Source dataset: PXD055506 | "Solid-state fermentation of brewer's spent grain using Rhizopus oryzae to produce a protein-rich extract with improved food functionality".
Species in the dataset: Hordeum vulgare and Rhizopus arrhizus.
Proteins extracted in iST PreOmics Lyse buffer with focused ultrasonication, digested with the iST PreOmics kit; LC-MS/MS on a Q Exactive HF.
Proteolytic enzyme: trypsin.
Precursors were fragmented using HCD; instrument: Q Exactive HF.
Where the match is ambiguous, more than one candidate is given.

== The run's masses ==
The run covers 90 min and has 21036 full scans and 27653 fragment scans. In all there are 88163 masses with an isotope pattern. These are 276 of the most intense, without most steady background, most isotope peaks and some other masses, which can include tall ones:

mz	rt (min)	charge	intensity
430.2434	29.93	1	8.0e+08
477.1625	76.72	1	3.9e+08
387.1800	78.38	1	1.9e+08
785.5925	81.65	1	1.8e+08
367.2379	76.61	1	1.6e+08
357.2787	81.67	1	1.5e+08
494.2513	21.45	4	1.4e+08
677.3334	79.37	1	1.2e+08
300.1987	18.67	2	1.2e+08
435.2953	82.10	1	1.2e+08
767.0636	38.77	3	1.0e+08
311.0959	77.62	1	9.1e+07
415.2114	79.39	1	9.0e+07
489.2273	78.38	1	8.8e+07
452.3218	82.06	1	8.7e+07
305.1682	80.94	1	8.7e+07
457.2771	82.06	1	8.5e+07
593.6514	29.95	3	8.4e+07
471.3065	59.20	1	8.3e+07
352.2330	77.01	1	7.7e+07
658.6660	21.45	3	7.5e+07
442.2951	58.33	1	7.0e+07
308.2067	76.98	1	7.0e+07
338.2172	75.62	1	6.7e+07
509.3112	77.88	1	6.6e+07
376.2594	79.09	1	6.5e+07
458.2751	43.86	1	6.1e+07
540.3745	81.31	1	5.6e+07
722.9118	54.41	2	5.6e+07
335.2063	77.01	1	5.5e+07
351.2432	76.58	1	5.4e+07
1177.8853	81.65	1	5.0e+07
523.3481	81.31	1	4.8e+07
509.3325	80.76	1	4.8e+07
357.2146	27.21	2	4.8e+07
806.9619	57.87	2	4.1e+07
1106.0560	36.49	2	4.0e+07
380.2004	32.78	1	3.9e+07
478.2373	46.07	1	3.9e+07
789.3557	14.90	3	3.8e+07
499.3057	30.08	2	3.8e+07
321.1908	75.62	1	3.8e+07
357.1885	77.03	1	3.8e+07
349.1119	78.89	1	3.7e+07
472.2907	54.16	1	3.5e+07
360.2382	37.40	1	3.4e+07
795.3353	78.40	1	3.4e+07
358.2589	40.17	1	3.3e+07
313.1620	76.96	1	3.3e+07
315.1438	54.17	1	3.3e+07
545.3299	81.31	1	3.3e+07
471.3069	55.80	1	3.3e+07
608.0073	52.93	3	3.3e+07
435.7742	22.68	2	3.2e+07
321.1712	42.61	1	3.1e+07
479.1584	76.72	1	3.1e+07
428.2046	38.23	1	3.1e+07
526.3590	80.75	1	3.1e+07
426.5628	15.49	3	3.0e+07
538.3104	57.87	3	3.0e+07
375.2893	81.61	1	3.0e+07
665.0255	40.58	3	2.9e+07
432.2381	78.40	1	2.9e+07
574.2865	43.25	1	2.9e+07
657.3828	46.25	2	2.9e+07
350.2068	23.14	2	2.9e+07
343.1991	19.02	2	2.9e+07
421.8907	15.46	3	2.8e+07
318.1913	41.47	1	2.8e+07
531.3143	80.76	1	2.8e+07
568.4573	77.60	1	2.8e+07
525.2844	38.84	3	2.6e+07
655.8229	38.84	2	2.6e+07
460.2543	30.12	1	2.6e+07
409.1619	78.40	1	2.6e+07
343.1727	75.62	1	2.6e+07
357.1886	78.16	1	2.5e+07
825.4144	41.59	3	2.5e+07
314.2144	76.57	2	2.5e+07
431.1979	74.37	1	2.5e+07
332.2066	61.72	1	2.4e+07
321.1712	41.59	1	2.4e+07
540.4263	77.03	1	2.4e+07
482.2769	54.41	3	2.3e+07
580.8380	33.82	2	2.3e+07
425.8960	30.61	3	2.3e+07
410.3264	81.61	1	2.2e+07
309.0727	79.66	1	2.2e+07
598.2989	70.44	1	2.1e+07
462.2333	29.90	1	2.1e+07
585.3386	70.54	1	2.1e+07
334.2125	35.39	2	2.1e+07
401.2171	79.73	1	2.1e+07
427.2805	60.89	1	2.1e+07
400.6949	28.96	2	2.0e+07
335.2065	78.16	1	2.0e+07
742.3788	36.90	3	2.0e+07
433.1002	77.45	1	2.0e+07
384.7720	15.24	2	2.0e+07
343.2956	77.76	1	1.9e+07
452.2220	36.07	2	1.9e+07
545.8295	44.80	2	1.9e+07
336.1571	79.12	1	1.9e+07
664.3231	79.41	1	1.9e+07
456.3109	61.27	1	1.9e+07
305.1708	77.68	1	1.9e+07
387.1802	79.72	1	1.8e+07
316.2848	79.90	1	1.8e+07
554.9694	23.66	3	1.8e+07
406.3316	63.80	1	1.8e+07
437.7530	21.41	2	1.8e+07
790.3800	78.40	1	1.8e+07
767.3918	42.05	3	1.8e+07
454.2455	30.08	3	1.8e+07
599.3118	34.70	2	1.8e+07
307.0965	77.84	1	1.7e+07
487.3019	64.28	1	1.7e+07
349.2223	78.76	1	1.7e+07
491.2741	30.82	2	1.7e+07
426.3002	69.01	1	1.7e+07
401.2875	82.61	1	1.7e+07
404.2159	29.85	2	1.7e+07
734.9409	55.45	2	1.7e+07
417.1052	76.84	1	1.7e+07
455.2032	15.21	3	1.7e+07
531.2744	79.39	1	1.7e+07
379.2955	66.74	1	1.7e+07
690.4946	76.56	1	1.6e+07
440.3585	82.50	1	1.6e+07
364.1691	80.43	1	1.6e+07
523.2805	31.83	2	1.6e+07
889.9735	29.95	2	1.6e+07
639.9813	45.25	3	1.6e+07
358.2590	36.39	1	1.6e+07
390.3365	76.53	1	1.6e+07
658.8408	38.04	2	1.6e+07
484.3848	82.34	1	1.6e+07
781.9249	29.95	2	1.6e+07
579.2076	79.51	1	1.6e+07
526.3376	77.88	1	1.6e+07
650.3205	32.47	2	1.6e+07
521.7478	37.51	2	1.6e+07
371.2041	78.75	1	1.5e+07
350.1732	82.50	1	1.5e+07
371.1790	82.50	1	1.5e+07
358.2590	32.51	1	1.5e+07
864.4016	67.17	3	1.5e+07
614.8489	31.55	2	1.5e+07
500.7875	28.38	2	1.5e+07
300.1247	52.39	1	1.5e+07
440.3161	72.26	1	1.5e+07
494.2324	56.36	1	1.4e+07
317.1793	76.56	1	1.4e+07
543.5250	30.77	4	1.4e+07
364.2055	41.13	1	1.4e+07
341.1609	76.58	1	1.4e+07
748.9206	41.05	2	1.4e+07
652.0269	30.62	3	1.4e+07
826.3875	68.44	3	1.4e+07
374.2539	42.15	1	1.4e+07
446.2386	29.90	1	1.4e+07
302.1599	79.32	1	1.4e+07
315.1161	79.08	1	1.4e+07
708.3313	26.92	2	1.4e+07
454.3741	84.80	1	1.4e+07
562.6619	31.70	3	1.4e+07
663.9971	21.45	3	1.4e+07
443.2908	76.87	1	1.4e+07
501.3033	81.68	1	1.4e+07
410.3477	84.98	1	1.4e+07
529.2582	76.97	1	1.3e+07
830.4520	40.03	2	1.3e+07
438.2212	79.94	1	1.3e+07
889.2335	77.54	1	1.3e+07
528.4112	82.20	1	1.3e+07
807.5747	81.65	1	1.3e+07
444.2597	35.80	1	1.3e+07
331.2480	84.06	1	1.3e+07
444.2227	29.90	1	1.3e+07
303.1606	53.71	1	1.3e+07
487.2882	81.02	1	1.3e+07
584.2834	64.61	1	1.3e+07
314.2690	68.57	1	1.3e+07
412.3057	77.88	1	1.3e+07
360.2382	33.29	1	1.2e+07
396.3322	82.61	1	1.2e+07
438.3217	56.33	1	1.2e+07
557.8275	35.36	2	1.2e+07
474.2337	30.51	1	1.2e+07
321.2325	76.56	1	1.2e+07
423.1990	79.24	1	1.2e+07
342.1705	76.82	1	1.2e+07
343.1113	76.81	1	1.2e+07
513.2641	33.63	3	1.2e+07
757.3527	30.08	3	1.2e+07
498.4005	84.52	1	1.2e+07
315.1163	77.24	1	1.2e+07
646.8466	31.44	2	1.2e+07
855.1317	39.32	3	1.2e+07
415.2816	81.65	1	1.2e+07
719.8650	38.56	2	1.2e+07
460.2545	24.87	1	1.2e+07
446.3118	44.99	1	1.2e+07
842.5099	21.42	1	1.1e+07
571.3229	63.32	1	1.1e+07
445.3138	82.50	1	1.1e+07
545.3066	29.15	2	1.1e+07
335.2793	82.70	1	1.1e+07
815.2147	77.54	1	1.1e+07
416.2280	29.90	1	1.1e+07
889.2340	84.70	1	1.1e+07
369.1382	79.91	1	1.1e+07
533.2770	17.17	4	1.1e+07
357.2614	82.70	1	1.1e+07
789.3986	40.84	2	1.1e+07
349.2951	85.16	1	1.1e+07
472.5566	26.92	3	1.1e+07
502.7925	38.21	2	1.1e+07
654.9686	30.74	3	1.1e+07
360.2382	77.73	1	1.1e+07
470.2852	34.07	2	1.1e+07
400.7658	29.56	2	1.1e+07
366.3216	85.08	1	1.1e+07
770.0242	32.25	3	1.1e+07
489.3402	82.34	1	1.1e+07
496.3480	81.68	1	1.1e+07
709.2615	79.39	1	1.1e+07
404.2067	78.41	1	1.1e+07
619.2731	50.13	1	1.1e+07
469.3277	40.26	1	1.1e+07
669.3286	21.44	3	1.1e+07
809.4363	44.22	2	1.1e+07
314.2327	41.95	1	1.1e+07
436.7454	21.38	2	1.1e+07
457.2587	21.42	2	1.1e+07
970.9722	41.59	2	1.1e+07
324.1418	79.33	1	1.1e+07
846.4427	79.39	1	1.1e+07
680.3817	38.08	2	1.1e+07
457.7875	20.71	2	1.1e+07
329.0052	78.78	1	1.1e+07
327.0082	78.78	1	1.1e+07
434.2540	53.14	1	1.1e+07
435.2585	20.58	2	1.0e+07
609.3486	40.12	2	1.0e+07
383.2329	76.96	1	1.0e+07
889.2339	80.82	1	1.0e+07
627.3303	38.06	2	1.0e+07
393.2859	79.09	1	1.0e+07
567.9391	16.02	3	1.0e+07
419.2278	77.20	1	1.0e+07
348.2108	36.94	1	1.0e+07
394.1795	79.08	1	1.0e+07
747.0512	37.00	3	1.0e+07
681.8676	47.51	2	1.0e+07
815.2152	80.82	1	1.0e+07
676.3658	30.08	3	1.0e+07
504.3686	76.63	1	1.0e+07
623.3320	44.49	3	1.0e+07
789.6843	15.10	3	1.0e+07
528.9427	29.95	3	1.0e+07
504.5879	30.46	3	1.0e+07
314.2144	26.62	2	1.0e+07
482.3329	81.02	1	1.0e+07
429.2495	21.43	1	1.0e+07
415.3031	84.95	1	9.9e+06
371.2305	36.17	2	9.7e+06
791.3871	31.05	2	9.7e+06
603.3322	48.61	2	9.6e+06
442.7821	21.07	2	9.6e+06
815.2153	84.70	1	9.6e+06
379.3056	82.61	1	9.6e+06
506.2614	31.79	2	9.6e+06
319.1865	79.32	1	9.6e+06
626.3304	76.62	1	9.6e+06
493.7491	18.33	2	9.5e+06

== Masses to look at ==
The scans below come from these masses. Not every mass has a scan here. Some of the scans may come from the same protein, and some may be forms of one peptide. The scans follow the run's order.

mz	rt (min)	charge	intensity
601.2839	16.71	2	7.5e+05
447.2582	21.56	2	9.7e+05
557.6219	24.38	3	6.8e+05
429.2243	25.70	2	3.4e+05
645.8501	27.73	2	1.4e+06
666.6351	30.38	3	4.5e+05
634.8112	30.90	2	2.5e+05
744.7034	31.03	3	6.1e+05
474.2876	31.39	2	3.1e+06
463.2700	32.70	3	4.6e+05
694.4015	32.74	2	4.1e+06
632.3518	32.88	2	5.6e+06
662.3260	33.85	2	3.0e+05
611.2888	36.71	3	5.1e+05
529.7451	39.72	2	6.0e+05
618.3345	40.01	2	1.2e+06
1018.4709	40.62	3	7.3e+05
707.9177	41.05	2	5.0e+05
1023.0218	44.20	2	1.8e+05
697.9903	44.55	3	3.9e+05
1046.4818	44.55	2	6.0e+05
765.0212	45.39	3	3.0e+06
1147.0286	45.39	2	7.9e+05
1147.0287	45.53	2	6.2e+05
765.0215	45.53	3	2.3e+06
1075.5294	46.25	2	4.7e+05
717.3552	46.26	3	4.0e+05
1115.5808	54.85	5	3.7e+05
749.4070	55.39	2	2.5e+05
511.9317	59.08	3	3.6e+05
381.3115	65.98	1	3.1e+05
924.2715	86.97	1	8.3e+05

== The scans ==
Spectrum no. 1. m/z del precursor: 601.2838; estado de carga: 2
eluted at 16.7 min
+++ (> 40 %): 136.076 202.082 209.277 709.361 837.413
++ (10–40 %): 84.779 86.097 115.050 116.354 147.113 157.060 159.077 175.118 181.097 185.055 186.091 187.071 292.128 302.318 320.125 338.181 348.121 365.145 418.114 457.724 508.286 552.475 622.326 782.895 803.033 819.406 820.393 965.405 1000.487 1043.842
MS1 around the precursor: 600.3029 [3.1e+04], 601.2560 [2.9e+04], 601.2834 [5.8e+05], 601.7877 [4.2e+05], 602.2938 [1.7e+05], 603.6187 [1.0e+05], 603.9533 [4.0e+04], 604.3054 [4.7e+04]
Putative peptide: SNYQSNGIYR (99%)
Annotated peaks: 86.097 L/I immonium, 136.076 Y immonium, 175.118 y_1, 185.055 b_2-17, 202.082 b_2, 292.128 internal YQ, 338.181 y_2, 348.121 b_3-17, 365.145 b_3, 508.286 y_4, 622.326 y_5, 709.361 y_6, 819.406 y_7-18, 820.393 y_7-17, 837.413 y_7, 1000.487 y_8

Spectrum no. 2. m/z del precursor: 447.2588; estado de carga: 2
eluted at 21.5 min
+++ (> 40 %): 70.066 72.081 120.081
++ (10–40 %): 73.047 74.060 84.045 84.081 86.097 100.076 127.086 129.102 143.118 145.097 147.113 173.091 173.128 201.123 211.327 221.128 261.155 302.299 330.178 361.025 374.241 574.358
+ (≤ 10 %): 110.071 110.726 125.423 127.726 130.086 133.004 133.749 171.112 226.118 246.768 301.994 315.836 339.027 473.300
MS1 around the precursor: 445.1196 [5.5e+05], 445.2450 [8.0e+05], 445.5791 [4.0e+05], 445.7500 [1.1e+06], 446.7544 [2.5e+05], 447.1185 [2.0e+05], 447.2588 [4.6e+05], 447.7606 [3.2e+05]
Putative peptide: ATFTVINK (90%)
Annotated peaks: 72.081 V immonium, 74.060 T immonium, 84.081 K-17 immonium, 86.097 L/I immonium, 120.081 F immonium, 129.102 y_1-18, 130.086 y_1-17, 145.097 a_2, 147.113 y_1, 173.091 b_2, 173.128 internal TV-28, 201.123 internal TV, 261.155 y_2, 374.241 y_3, 473.300 y_4, 574.358 y_5

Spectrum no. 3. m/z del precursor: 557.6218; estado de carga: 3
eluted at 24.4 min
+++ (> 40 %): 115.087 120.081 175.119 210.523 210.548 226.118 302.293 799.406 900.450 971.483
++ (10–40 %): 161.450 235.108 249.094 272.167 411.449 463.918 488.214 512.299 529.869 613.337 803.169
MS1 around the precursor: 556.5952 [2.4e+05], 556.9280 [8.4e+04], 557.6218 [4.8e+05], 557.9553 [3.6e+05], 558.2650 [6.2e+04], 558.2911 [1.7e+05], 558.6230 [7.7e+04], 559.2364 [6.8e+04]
Putative peptide: PQDFVLATGETHTVR (99%)
Annotated peaks: 120.081 F immonium, 175.119 y_1, 226.118 b_2, 488.214 b_4, 512.299 y_4, 613.337 y_5, 799.406 y_7, 900.450 y_8, 971.483 y_9

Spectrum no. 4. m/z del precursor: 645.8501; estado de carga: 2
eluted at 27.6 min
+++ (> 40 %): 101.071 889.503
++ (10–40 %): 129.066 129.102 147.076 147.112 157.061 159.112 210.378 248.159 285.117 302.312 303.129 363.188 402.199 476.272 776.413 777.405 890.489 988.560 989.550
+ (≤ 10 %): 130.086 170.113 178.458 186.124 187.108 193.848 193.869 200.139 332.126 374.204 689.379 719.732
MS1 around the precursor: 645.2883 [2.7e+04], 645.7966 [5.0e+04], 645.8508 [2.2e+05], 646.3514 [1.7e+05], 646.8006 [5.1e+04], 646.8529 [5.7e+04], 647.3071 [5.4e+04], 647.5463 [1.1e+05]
Putative peptide: SSQVISNVLDTK (99%)
Annotated peaks: 101.071 Q immonium, 129.102 y_1-18, 130.086 y_1-17, 147.076 a_2, 147.112 y_1, 157.061 b_2-18, 248.159 y_2, 285.117 b_3-18, 303.129 b_3, 363.188 y_3, 374.204 a_4, 402.199 b_4, 476.272 y_4, 689.379 y_6, 776.413 y_7, 889.503 y_8, 988.560 y_9

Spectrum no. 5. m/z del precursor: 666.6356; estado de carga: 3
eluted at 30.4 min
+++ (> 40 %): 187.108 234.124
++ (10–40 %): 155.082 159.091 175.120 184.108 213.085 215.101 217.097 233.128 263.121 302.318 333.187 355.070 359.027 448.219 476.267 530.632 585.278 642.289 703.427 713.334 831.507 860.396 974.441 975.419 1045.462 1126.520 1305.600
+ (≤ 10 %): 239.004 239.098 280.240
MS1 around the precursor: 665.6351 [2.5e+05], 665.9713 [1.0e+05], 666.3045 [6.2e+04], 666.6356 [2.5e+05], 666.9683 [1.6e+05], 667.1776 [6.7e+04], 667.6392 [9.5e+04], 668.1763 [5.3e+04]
Putative peptide: NFYGPGGPYANFAGHDASR (99%)
Annotated peaks: 155.082 internal GP, 175.120 y_1, 234.124 a_2, 333.187 y_3, 448.219 y_4, 585.278 y_5, 642.289 y_6, 713.334 y_7, 860.396 y_8, 974.441 y_9, 1045.462 y_10, 1305.600 y_12

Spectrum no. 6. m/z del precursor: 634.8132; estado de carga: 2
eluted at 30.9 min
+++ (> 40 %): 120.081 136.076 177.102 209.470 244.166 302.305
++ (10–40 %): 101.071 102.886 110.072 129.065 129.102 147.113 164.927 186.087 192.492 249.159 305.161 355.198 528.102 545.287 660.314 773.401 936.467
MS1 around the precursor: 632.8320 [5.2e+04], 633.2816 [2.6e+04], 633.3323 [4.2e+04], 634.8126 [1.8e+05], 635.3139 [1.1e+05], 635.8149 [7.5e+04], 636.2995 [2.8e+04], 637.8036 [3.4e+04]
Putative peptide: GAGFYLDATEPK (99%)
Annotated peaks: 101.071 a_2, 120.081 F immonium, 129.065 b_2, 129.102 y_1-18, 136.076 Y immonium, 147.113 y_1, 186.087 b_3, 244.166 y_2, 355.198 y_3-18, 545.287 y_5, 660.314 y_6, 773.401 y_7, 936.467 y_8

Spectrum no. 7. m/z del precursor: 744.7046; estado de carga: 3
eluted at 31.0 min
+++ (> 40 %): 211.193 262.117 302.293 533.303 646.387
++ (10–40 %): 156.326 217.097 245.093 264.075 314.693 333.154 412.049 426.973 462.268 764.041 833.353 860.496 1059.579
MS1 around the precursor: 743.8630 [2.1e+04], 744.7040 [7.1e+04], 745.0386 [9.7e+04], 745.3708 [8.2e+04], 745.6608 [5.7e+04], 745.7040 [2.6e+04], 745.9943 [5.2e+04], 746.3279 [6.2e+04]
Putative peptide: FNAPLAHQ[+0.9840]M[+15.9949]MAGADLLAVTSR selected as M+1 (85%)
Annotated peaks: 245.093 b_2-17, 262.117 b_2, 314.693 y_6-18^2, 333.154 b_3, 462.268 y_4, 533.303 y_5, 646.387 y_6

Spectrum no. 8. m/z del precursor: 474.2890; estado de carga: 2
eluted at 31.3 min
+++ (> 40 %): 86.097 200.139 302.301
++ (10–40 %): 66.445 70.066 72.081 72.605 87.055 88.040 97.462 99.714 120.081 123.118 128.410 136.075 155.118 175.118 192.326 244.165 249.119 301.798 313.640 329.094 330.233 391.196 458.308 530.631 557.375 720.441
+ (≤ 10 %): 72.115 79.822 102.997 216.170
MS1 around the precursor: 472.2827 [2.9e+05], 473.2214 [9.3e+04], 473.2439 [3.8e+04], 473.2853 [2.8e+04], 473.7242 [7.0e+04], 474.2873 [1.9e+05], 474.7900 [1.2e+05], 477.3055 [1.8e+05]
Putative peptide: NLYVIAVR (95%)
Annotated peaks: 72.081 V immonium, 86.097 L/I immonium, 87.055 a_1, 136.075 Y immonium, 175.118 y_1, 200.139 a_2, 391.196 b_3, 458.308 y_4, 557.375 y_5, 720.441 y_6

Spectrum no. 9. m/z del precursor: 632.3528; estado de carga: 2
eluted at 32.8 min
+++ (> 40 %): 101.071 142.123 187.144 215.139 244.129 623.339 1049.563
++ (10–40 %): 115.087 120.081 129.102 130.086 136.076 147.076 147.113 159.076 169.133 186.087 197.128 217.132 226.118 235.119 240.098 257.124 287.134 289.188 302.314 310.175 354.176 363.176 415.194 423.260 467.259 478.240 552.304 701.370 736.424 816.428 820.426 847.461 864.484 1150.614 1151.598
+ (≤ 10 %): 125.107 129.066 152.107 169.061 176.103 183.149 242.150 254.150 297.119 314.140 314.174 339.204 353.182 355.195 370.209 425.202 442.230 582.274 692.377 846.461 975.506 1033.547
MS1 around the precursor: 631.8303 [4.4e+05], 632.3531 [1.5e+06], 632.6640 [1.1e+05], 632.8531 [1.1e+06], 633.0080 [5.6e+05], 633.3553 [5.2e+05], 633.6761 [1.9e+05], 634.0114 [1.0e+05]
Putative peptide: ITGQQLAELYK (99%)
Annotated peaks: 101.071 Q immonium, 129.102 y_1-18, 130.086 y_1-17, 136.076 Y immonium, 147.113 y_1, 159.076 internal TG, 186.087 internal GQ, 187.144 a_2, 197.128 b_2-18, 215.139 b_2, 242.150 internal QL, 254.150 b_3-18, 257.124 internal QQ, 287.134 internal TGQ, 310.175 y_2, 370.209 internal QQL, 415.194 internal TGQQ, 423.260 y_3, 442.230 internal QLAE, 552.304 y_4, 623.339 y_5, 736.424 y_6, 847.461 y_7-17, 864.484 y_7, 975.506 y_8-17, 1049.563 y_9, 1150.614 y_10

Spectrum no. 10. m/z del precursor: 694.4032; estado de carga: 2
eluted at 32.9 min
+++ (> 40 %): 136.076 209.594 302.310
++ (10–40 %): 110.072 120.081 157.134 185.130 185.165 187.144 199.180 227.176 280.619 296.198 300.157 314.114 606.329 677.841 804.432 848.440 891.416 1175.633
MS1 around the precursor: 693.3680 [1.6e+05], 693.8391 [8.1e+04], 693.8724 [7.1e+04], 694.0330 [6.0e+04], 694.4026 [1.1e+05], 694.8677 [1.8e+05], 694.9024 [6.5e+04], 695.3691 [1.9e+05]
Putative peptide: IVTILQNPAQYK (90%)
Annotated peaks: 136.076 Y immonium, 185.165 a_2, 296.198 b_3-18, 606.329 y_5, 848.440 y_7, 1175.633 y_10

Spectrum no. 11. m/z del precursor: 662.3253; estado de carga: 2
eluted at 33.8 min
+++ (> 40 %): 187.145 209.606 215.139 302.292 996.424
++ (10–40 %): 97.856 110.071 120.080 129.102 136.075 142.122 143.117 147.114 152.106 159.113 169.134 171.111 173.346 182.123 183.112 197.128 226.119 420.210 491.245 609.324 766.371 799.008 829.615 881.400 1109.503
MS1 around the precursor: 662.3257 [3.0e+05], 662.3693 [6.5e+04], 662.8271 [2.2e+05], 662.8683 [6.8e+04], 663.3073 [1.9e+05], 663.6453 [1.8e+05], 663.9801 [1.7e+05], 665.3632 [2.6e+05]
Putative peptide: LTLDDFQAASDK (99%)
Annotated peaks: 120.080 F immonium, 129.102 y_1-18, 147.114 y_1, 187.145 a_2, 197.128 b_2-18, 215.139 b_2, 420.210 y_4, 491.245 y_5, 766.371 y_7, 881.400 y_8, 996.424 y_9, 1109.503 y_10

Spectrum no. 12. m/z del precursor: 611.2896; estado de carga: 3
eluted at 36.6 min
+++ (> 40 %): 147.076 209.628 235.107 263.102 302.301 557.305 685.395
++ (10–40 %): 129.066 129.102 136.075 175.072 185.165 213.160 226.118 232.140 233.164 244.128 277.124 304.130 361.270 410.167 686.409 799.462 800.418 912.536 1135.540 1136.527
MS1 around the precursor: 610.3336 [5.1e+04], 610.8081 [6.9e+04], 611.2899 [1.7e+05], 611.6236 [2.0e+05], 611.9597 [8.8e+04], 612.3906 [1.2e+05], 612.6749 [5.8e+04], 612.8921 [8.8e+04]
Putative peptide: SSFDFIDGYDKPVEGR (90%)
Annotated peaks: 136.075 Y immonium, 147.076 a_2, 175.072 b_2, 232.140 y_2, 304.130 b_3-18, 557.305 y_5, 685.395 y_6, 800.418 y_7, 1135.540 y_10

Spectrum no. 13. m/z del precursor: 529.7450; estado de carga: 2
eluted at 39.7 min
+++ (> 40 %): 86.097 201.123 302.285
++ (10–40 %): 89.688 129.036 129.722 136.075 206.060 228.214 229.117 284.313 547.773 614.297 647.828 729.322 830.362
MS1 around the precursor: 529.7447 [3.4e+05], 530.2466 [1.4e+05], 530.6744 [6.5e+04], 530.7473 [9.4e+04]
Putative peptide: DLTDYLM[+31.9898]R (40%)
Annotated peaks: 86.097 L/I immonium, 136.075 Y immonium, 201.123 a_2, 229.117 b_2, 614.297 y_4, 729.322 y_5, 830.362 y_6

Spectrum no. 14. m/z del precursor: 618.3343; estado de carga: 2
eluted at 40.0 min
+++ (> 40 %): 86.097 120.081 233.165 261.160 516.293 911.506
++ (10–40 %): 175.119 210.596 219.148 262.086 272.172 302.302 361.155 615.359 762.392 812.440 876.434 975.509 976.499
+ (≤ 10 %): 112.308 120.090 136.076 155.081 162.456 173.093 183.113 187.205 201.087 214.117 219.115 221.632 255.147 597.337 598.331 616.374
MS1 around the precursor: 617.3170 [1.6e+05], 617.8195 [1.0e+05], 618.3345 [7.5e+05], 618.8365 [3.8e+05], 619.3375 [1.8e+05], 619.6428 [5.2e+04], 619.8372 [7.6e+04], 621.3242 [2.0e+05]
Putative peptide: LFVNM[+15.9949]VPFPR (99%)
Annotated peaks: 86.097 L/I immonium, 120.081 F immonium, 175.119 y_1, 214.117 internal VN, 233.165 a_2, 255.147 y_2-17, 261.160 b_2, 262.086 internal NM[+15.9949], 272.172 y_2, 361.155 internal VNM[+15.9949], 516.293 y_4, 598.331 y_5-17, 615.359 y_5, 762.392 y_6, 812.440 y_7-64, 876.434 y_7, 911.506 y_8-64, 975.509 y_8

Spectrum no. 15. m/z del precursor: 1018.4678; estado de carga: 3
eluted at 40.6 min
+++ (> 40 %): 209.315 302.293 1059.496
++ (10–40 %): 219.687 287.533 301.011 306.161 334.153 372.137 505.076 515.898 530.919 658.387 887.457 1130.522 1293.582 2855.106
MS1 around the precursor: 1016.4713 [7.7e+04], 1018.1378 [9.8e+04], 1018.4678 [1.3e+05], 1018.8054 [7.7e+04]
Putative peptide: FWETISQEHGIDSTGAYAGDNDLQLER selected as M+1 (55%)
Annotated peaks: 306.161 a_2, 334.153 b_2, 658.387 y_5, 887.457 y_7, 1059.496 y_9, 1130.522 y_10, 1293.582 y_11

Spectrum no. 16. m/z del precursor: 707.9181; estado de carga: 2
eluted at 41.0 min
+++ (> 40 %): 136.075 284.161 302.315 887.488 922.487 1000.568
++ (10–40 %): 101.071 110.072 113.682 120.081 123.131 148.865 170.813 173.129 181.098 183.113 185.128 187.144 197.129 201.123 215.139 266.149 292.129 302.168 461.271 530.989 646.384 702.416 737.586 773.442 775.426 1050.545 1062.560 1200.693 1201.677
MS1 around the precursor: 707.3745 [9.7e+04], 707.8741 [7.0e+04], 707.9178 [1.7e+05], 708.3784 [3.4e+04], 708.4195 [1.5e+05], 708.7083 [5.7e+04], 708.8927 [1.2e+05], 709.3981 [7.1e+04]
Putative peptide: LTSLLNALQTNVK (99%)
Annotated peaks: 101.071 Q immonium, 187.144 a_2, 197.129 b_2-18, 215.139 b_2, 284.161 b_3-18, 302.168 b_3, 461.271 y_4, 702.416 y_6, 773.442 y_7, 887.488 y_8, 1000.568 y_9, 1200.693 y_11

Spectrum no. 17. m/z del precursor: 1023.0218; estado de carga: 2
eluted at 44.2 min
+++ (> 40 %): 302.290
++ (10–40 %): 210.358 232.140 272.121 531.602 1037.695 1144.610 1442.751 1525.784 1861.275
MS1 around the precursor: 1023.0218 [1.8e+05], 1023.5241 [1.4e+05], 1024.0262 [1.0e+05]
Putative peptide: PSSAIM[+15.9949]GAGLGQDVALLTDGR (60%)
Annotated peaks: 232.140 y_2, 272.121 b_3, 1144.610 y_11, 1442.751 y_15

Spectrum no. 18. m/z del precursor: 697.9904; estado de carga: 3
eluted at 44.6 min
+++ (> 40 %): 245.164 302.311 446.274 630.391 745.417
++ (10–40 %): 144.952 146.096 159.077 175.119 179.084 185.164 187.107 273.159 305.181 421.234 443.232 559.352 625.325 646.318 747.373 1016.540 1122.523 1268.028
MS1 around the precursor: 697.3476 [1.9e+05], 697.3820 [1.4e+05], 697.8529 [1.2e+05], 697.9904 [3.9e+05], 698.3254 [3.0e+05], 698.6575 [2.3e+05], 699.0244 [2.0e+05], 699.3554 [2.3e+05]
Putative peptide: VSFDM[+15.9949]SEYTGDVDALGTLR (90%)
Annotated peaks: 175.119 y_1, 187.107 b_2, 446.274 y_4, 559.352 y_5, 630.391 y_6, 745.417 y_7, 1016.540 y_10

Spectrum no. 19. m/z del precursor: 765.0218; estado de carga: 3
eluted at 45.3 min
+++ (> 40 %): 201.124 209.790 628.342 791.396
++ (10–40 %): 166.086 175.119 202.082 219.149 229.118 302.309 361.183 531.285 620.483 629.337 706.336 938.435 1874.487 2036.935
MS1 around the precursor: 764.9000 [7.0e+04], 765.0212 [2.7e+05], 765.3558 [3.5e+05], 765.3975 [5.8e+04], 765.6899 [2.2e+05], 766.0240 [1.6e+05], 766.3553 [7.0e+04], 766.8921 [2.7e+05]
Putative peptide: DLYSNIVM[+15.9949]SGGTTM[+15.9949]YPGIADR (90%)
Annotated peaks: 175.119 y_1, 201.124 a_2, 202.082 internal SN, 229.118 b_2, 361.183 y_3, 531.285 y_5, 628.342 y_6, 706.336 b_6, 791.396 y_7, 938.435 y_8

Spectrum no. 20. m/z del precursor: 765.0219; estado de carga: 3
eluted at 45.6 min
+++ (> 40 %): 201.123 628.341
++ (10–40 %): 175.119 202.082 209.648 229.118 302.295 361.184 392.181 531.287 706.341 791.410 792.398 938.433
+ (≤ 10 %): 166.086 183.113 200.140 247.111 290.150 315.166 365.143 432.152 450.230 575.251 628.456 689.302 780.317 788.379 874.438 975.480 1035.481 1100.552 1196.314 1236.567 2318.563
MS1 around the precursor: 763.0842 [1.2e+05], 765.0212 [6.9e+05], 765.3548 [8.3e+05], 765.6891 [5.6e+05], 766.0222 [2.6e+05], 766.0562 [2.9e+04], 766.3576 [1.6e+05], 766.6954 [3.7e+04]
Same precursor as scan 19 and at about the same time. Shared peaks include that scan's b_2, b_6, y_1, y_3, y_5, y_6, y_7 and y_8.
Putative peptide: DLYSNIVM[+15.9949]SGGTTM[+15.9949]YPGIADR (99%)
Annotated peaks: 175.119 y_1, 201.123 a_2, 202.082 internal SN, 229.118 b_2, 247.111 internal VM[+15.9949], 290.150 y_2, 315.166 internal SNI, 361.184 y_3, 365.143 internal YSN, 392.181 b_3, 531.287 y_5, 575.251 b_5-18, 628.341 y_6, 706.341 b_6, 788.379 b_7-17, 791.410 y_7, 874.438 y_8-64, 938.433 y_8, 975.480 b_9-64, 1236.567 b_12-18

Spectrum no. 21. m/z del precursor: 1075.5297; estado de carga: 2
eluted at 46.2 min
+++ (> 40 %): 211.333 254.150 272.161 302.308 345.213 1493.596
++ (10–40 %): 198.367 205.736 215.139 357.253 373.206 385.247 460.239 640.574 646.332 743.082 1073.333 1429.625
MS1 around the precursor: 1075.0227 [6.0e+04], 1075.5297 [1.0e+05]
Putative peptide: LTGITGIVNGM[+15.9949]DVSEWDPTK selected as M+1 (90%)
Annotated peaks: 215.139 b_2, 254.150 b_3-18, 272.161 b_3, 345.213 y_3, 357.253 a_4, 373.206 internal TGIT, 385.247 b_4, 460.239 y_4, 646.332 y_5

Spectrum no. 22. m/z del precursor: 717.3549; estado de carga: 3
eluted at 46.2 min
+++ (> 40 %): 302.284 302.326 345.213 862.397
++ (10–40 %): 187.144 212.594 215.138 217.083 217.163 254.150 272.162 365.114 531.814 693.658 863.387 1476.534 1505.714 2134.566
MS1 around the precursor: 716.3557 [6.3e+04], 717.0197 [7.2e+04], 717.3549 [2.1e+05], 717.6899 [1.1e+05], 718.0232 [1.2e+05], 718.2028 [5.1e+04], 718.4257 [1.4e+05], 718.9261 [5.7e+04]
Putative peptide: LTGITGIVNGM[+15.9949]DVSEWDPTK selected as M+1 (60%)
Annotated peaks: 187.144 a_2, 215.138 b_2, 217.083 internal SE, 254.150 b_3-18, 272.162 b_3, 345.213 y_3, 862.397 y_7

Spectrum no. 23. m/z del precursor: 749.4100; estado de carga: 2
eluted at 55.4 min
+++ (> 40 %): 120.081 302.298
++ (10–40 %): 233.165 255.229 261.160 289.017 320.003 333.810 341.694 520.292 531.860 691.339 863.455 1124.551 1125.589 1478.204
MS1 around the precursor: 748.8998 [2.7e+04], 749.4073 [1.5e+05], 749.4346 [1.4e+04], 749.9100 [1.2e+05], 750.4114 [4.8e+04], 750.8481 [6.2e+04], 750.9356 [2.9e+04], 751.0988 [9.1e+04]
Putative peptide: LFLGGFELTPTFR (90%)
Annotated peaks: 120.081 F immonium, 233.165 a_2, 261.160 b_2, 520.292 y_4, 863.455 y_7

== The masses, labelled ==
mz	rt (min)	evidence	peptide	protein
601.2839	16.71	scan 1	SNYQSNGIYR	WAXY
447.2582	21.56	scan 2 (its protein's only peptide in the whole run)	ATFTVINK	Antifungal protein S (P33045) (rests on one peptide)
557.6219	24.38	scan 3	PQDFVLATGETHTVR	Helicase ATP-binding domain-containing protein (A0A9P7CCU4)
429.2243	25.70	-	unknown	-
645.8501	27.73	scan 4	SSQVISNVLDTK	40S ribosomal protein S18 (A0A9P7C3E3)
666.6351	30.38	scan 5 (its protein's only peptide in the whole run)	NFYGPGGPYANFAGHDASR	F-box domain-containing protein (A0A9P6YHQ6) (rests on one peptide)
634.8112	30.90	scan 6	GAGFYLDATEPK	S-formylglutathione hydrolase (A0A9P6XWI2)
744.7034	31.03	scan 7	FNAPLAHQ[+0.9840]M[+15.9949]MAGADLLAVTSR selected as M+1	WAXY
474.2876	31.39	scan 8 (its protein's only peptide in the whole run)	NLYVIAVR	60S ribosomal protein L23 (A0A9P6X6T7) (rests on one peptide)
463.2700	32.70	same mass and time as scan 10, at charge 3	IVTILQNPAQYK	40S ribosomal protein S18 (A0A9P7C3E3)
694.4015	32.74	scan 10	IVTILQNPAQYK	40S ribosomal protein S18 (A0A9P7C3E3)
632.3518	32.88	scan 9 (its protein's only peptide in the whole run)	ITGQQLAELYK	phosphopyruvate hydratase (A0A9P7BMV7) (rests on one peptide)
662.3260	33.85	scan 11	LTLDDFQAASDK	dihydroxy-acid dehydratase (A0A9P6X653)
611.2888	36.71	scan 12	SSFDFIDGYDKPVEGR	WAXY
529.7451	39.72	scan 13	DLTDYLM[+31.9898]R (only a guess)	Actin (A0A9P7BU46), if the peptide is right
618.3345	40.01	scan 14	LFVNM[+15.9949]VPFPR	Tubulin beta chain (A0A9P6X2B8)
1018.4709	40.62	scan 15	FWETISQEHGIDSTGAYAGDNDLQLER selected as M+1 (uncertain)	Tubulin beta chain (A0A9P6X2B8), if the peptide is right
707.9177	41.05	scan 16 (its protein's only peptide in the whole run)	LTSLLNALQTNVK	RRM domain-containing protein (A0A9P7C7G3) (rests on one peptide)
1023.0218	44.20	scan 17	PSSAIM[+15.9949]GAGLGQDVALLTDGR (uncertain)	dihydroxy-acid dehydratase (A0A9P6X653), if the peptide is right
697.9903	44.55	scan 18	VSFDM[+15.9949]SEYTGDVDALGTLR	Helicase ATP-binding domain-containing protein (A0A9P7CCU4)
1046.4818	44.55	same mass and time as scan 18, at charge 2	VSFDM[+15.9949]SEYTGDVDALGTLR	Helicase ATP-binding domain-containing protein (A0A9P7CCU4)
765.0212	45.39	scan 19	DLYSNIVM[+15.9949]SGGTTM[+15.9949]YPGIADR	Actin (A0A9P7BU46)
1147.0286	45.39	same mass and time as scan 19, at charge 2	DLYSNIVM[+15.9949]SGGTTM[+15.9949]YPGIADR	Actin (A0A9P7BU46)
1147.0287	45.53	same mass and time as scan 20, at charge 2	DLYSNIVM[+15.9949]SGGTTM[+15.9949]YPGIADR	Actin (A0A9P7BU46)
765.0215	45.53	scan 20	DLYSNIVM[+15.9949]SGGTTM[+15.9949]YPGIADR	Actin (A0A9P7BU46)
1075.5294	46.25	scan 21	LTGITGIVNGM[+15.9949]DVSEWDPTK selected as M+1	WAXY
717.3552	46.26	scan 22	LTGITGIVNGM[+15.9949]DVSEWDPTK selected as M+1 (uncertain)	WAXY, if the peptide is right
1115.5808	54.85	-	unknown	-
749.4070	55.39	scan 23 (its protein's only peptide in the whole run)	LFLGGFELTPTFR	Uncharacterized protein (A0A9P6X0W7) (rests on one peptide)
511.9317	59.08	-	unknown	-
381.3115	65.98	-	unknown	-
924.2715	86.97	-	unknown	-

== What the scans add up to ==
- Scans 1, 7, 12 and 21: 4 peptides of Granule-bound starch synthase 1, chloroplastic/amyloplastic (WAXY, P09842, Hordeum vulgare). These scans cover residues 239-248, 281-296, 338-357 and 457-477 of its 603 residues. Scan 22 may belong here too.
- Scans 3 and 18: 2 peptides of Helicase ATP-binding domain-containing protein (G6F51_004104, A0A9P7CCU4). These scans cover residues 121-139 and 273-287 of its 1138 residues.
- Scans 4 and 10: 2 peptides of 40S ribosomal protein S18 (G6F51_000310, A0A9P7C3E3). These scans cover residues 69-80 and 97-108 of its 154 residues.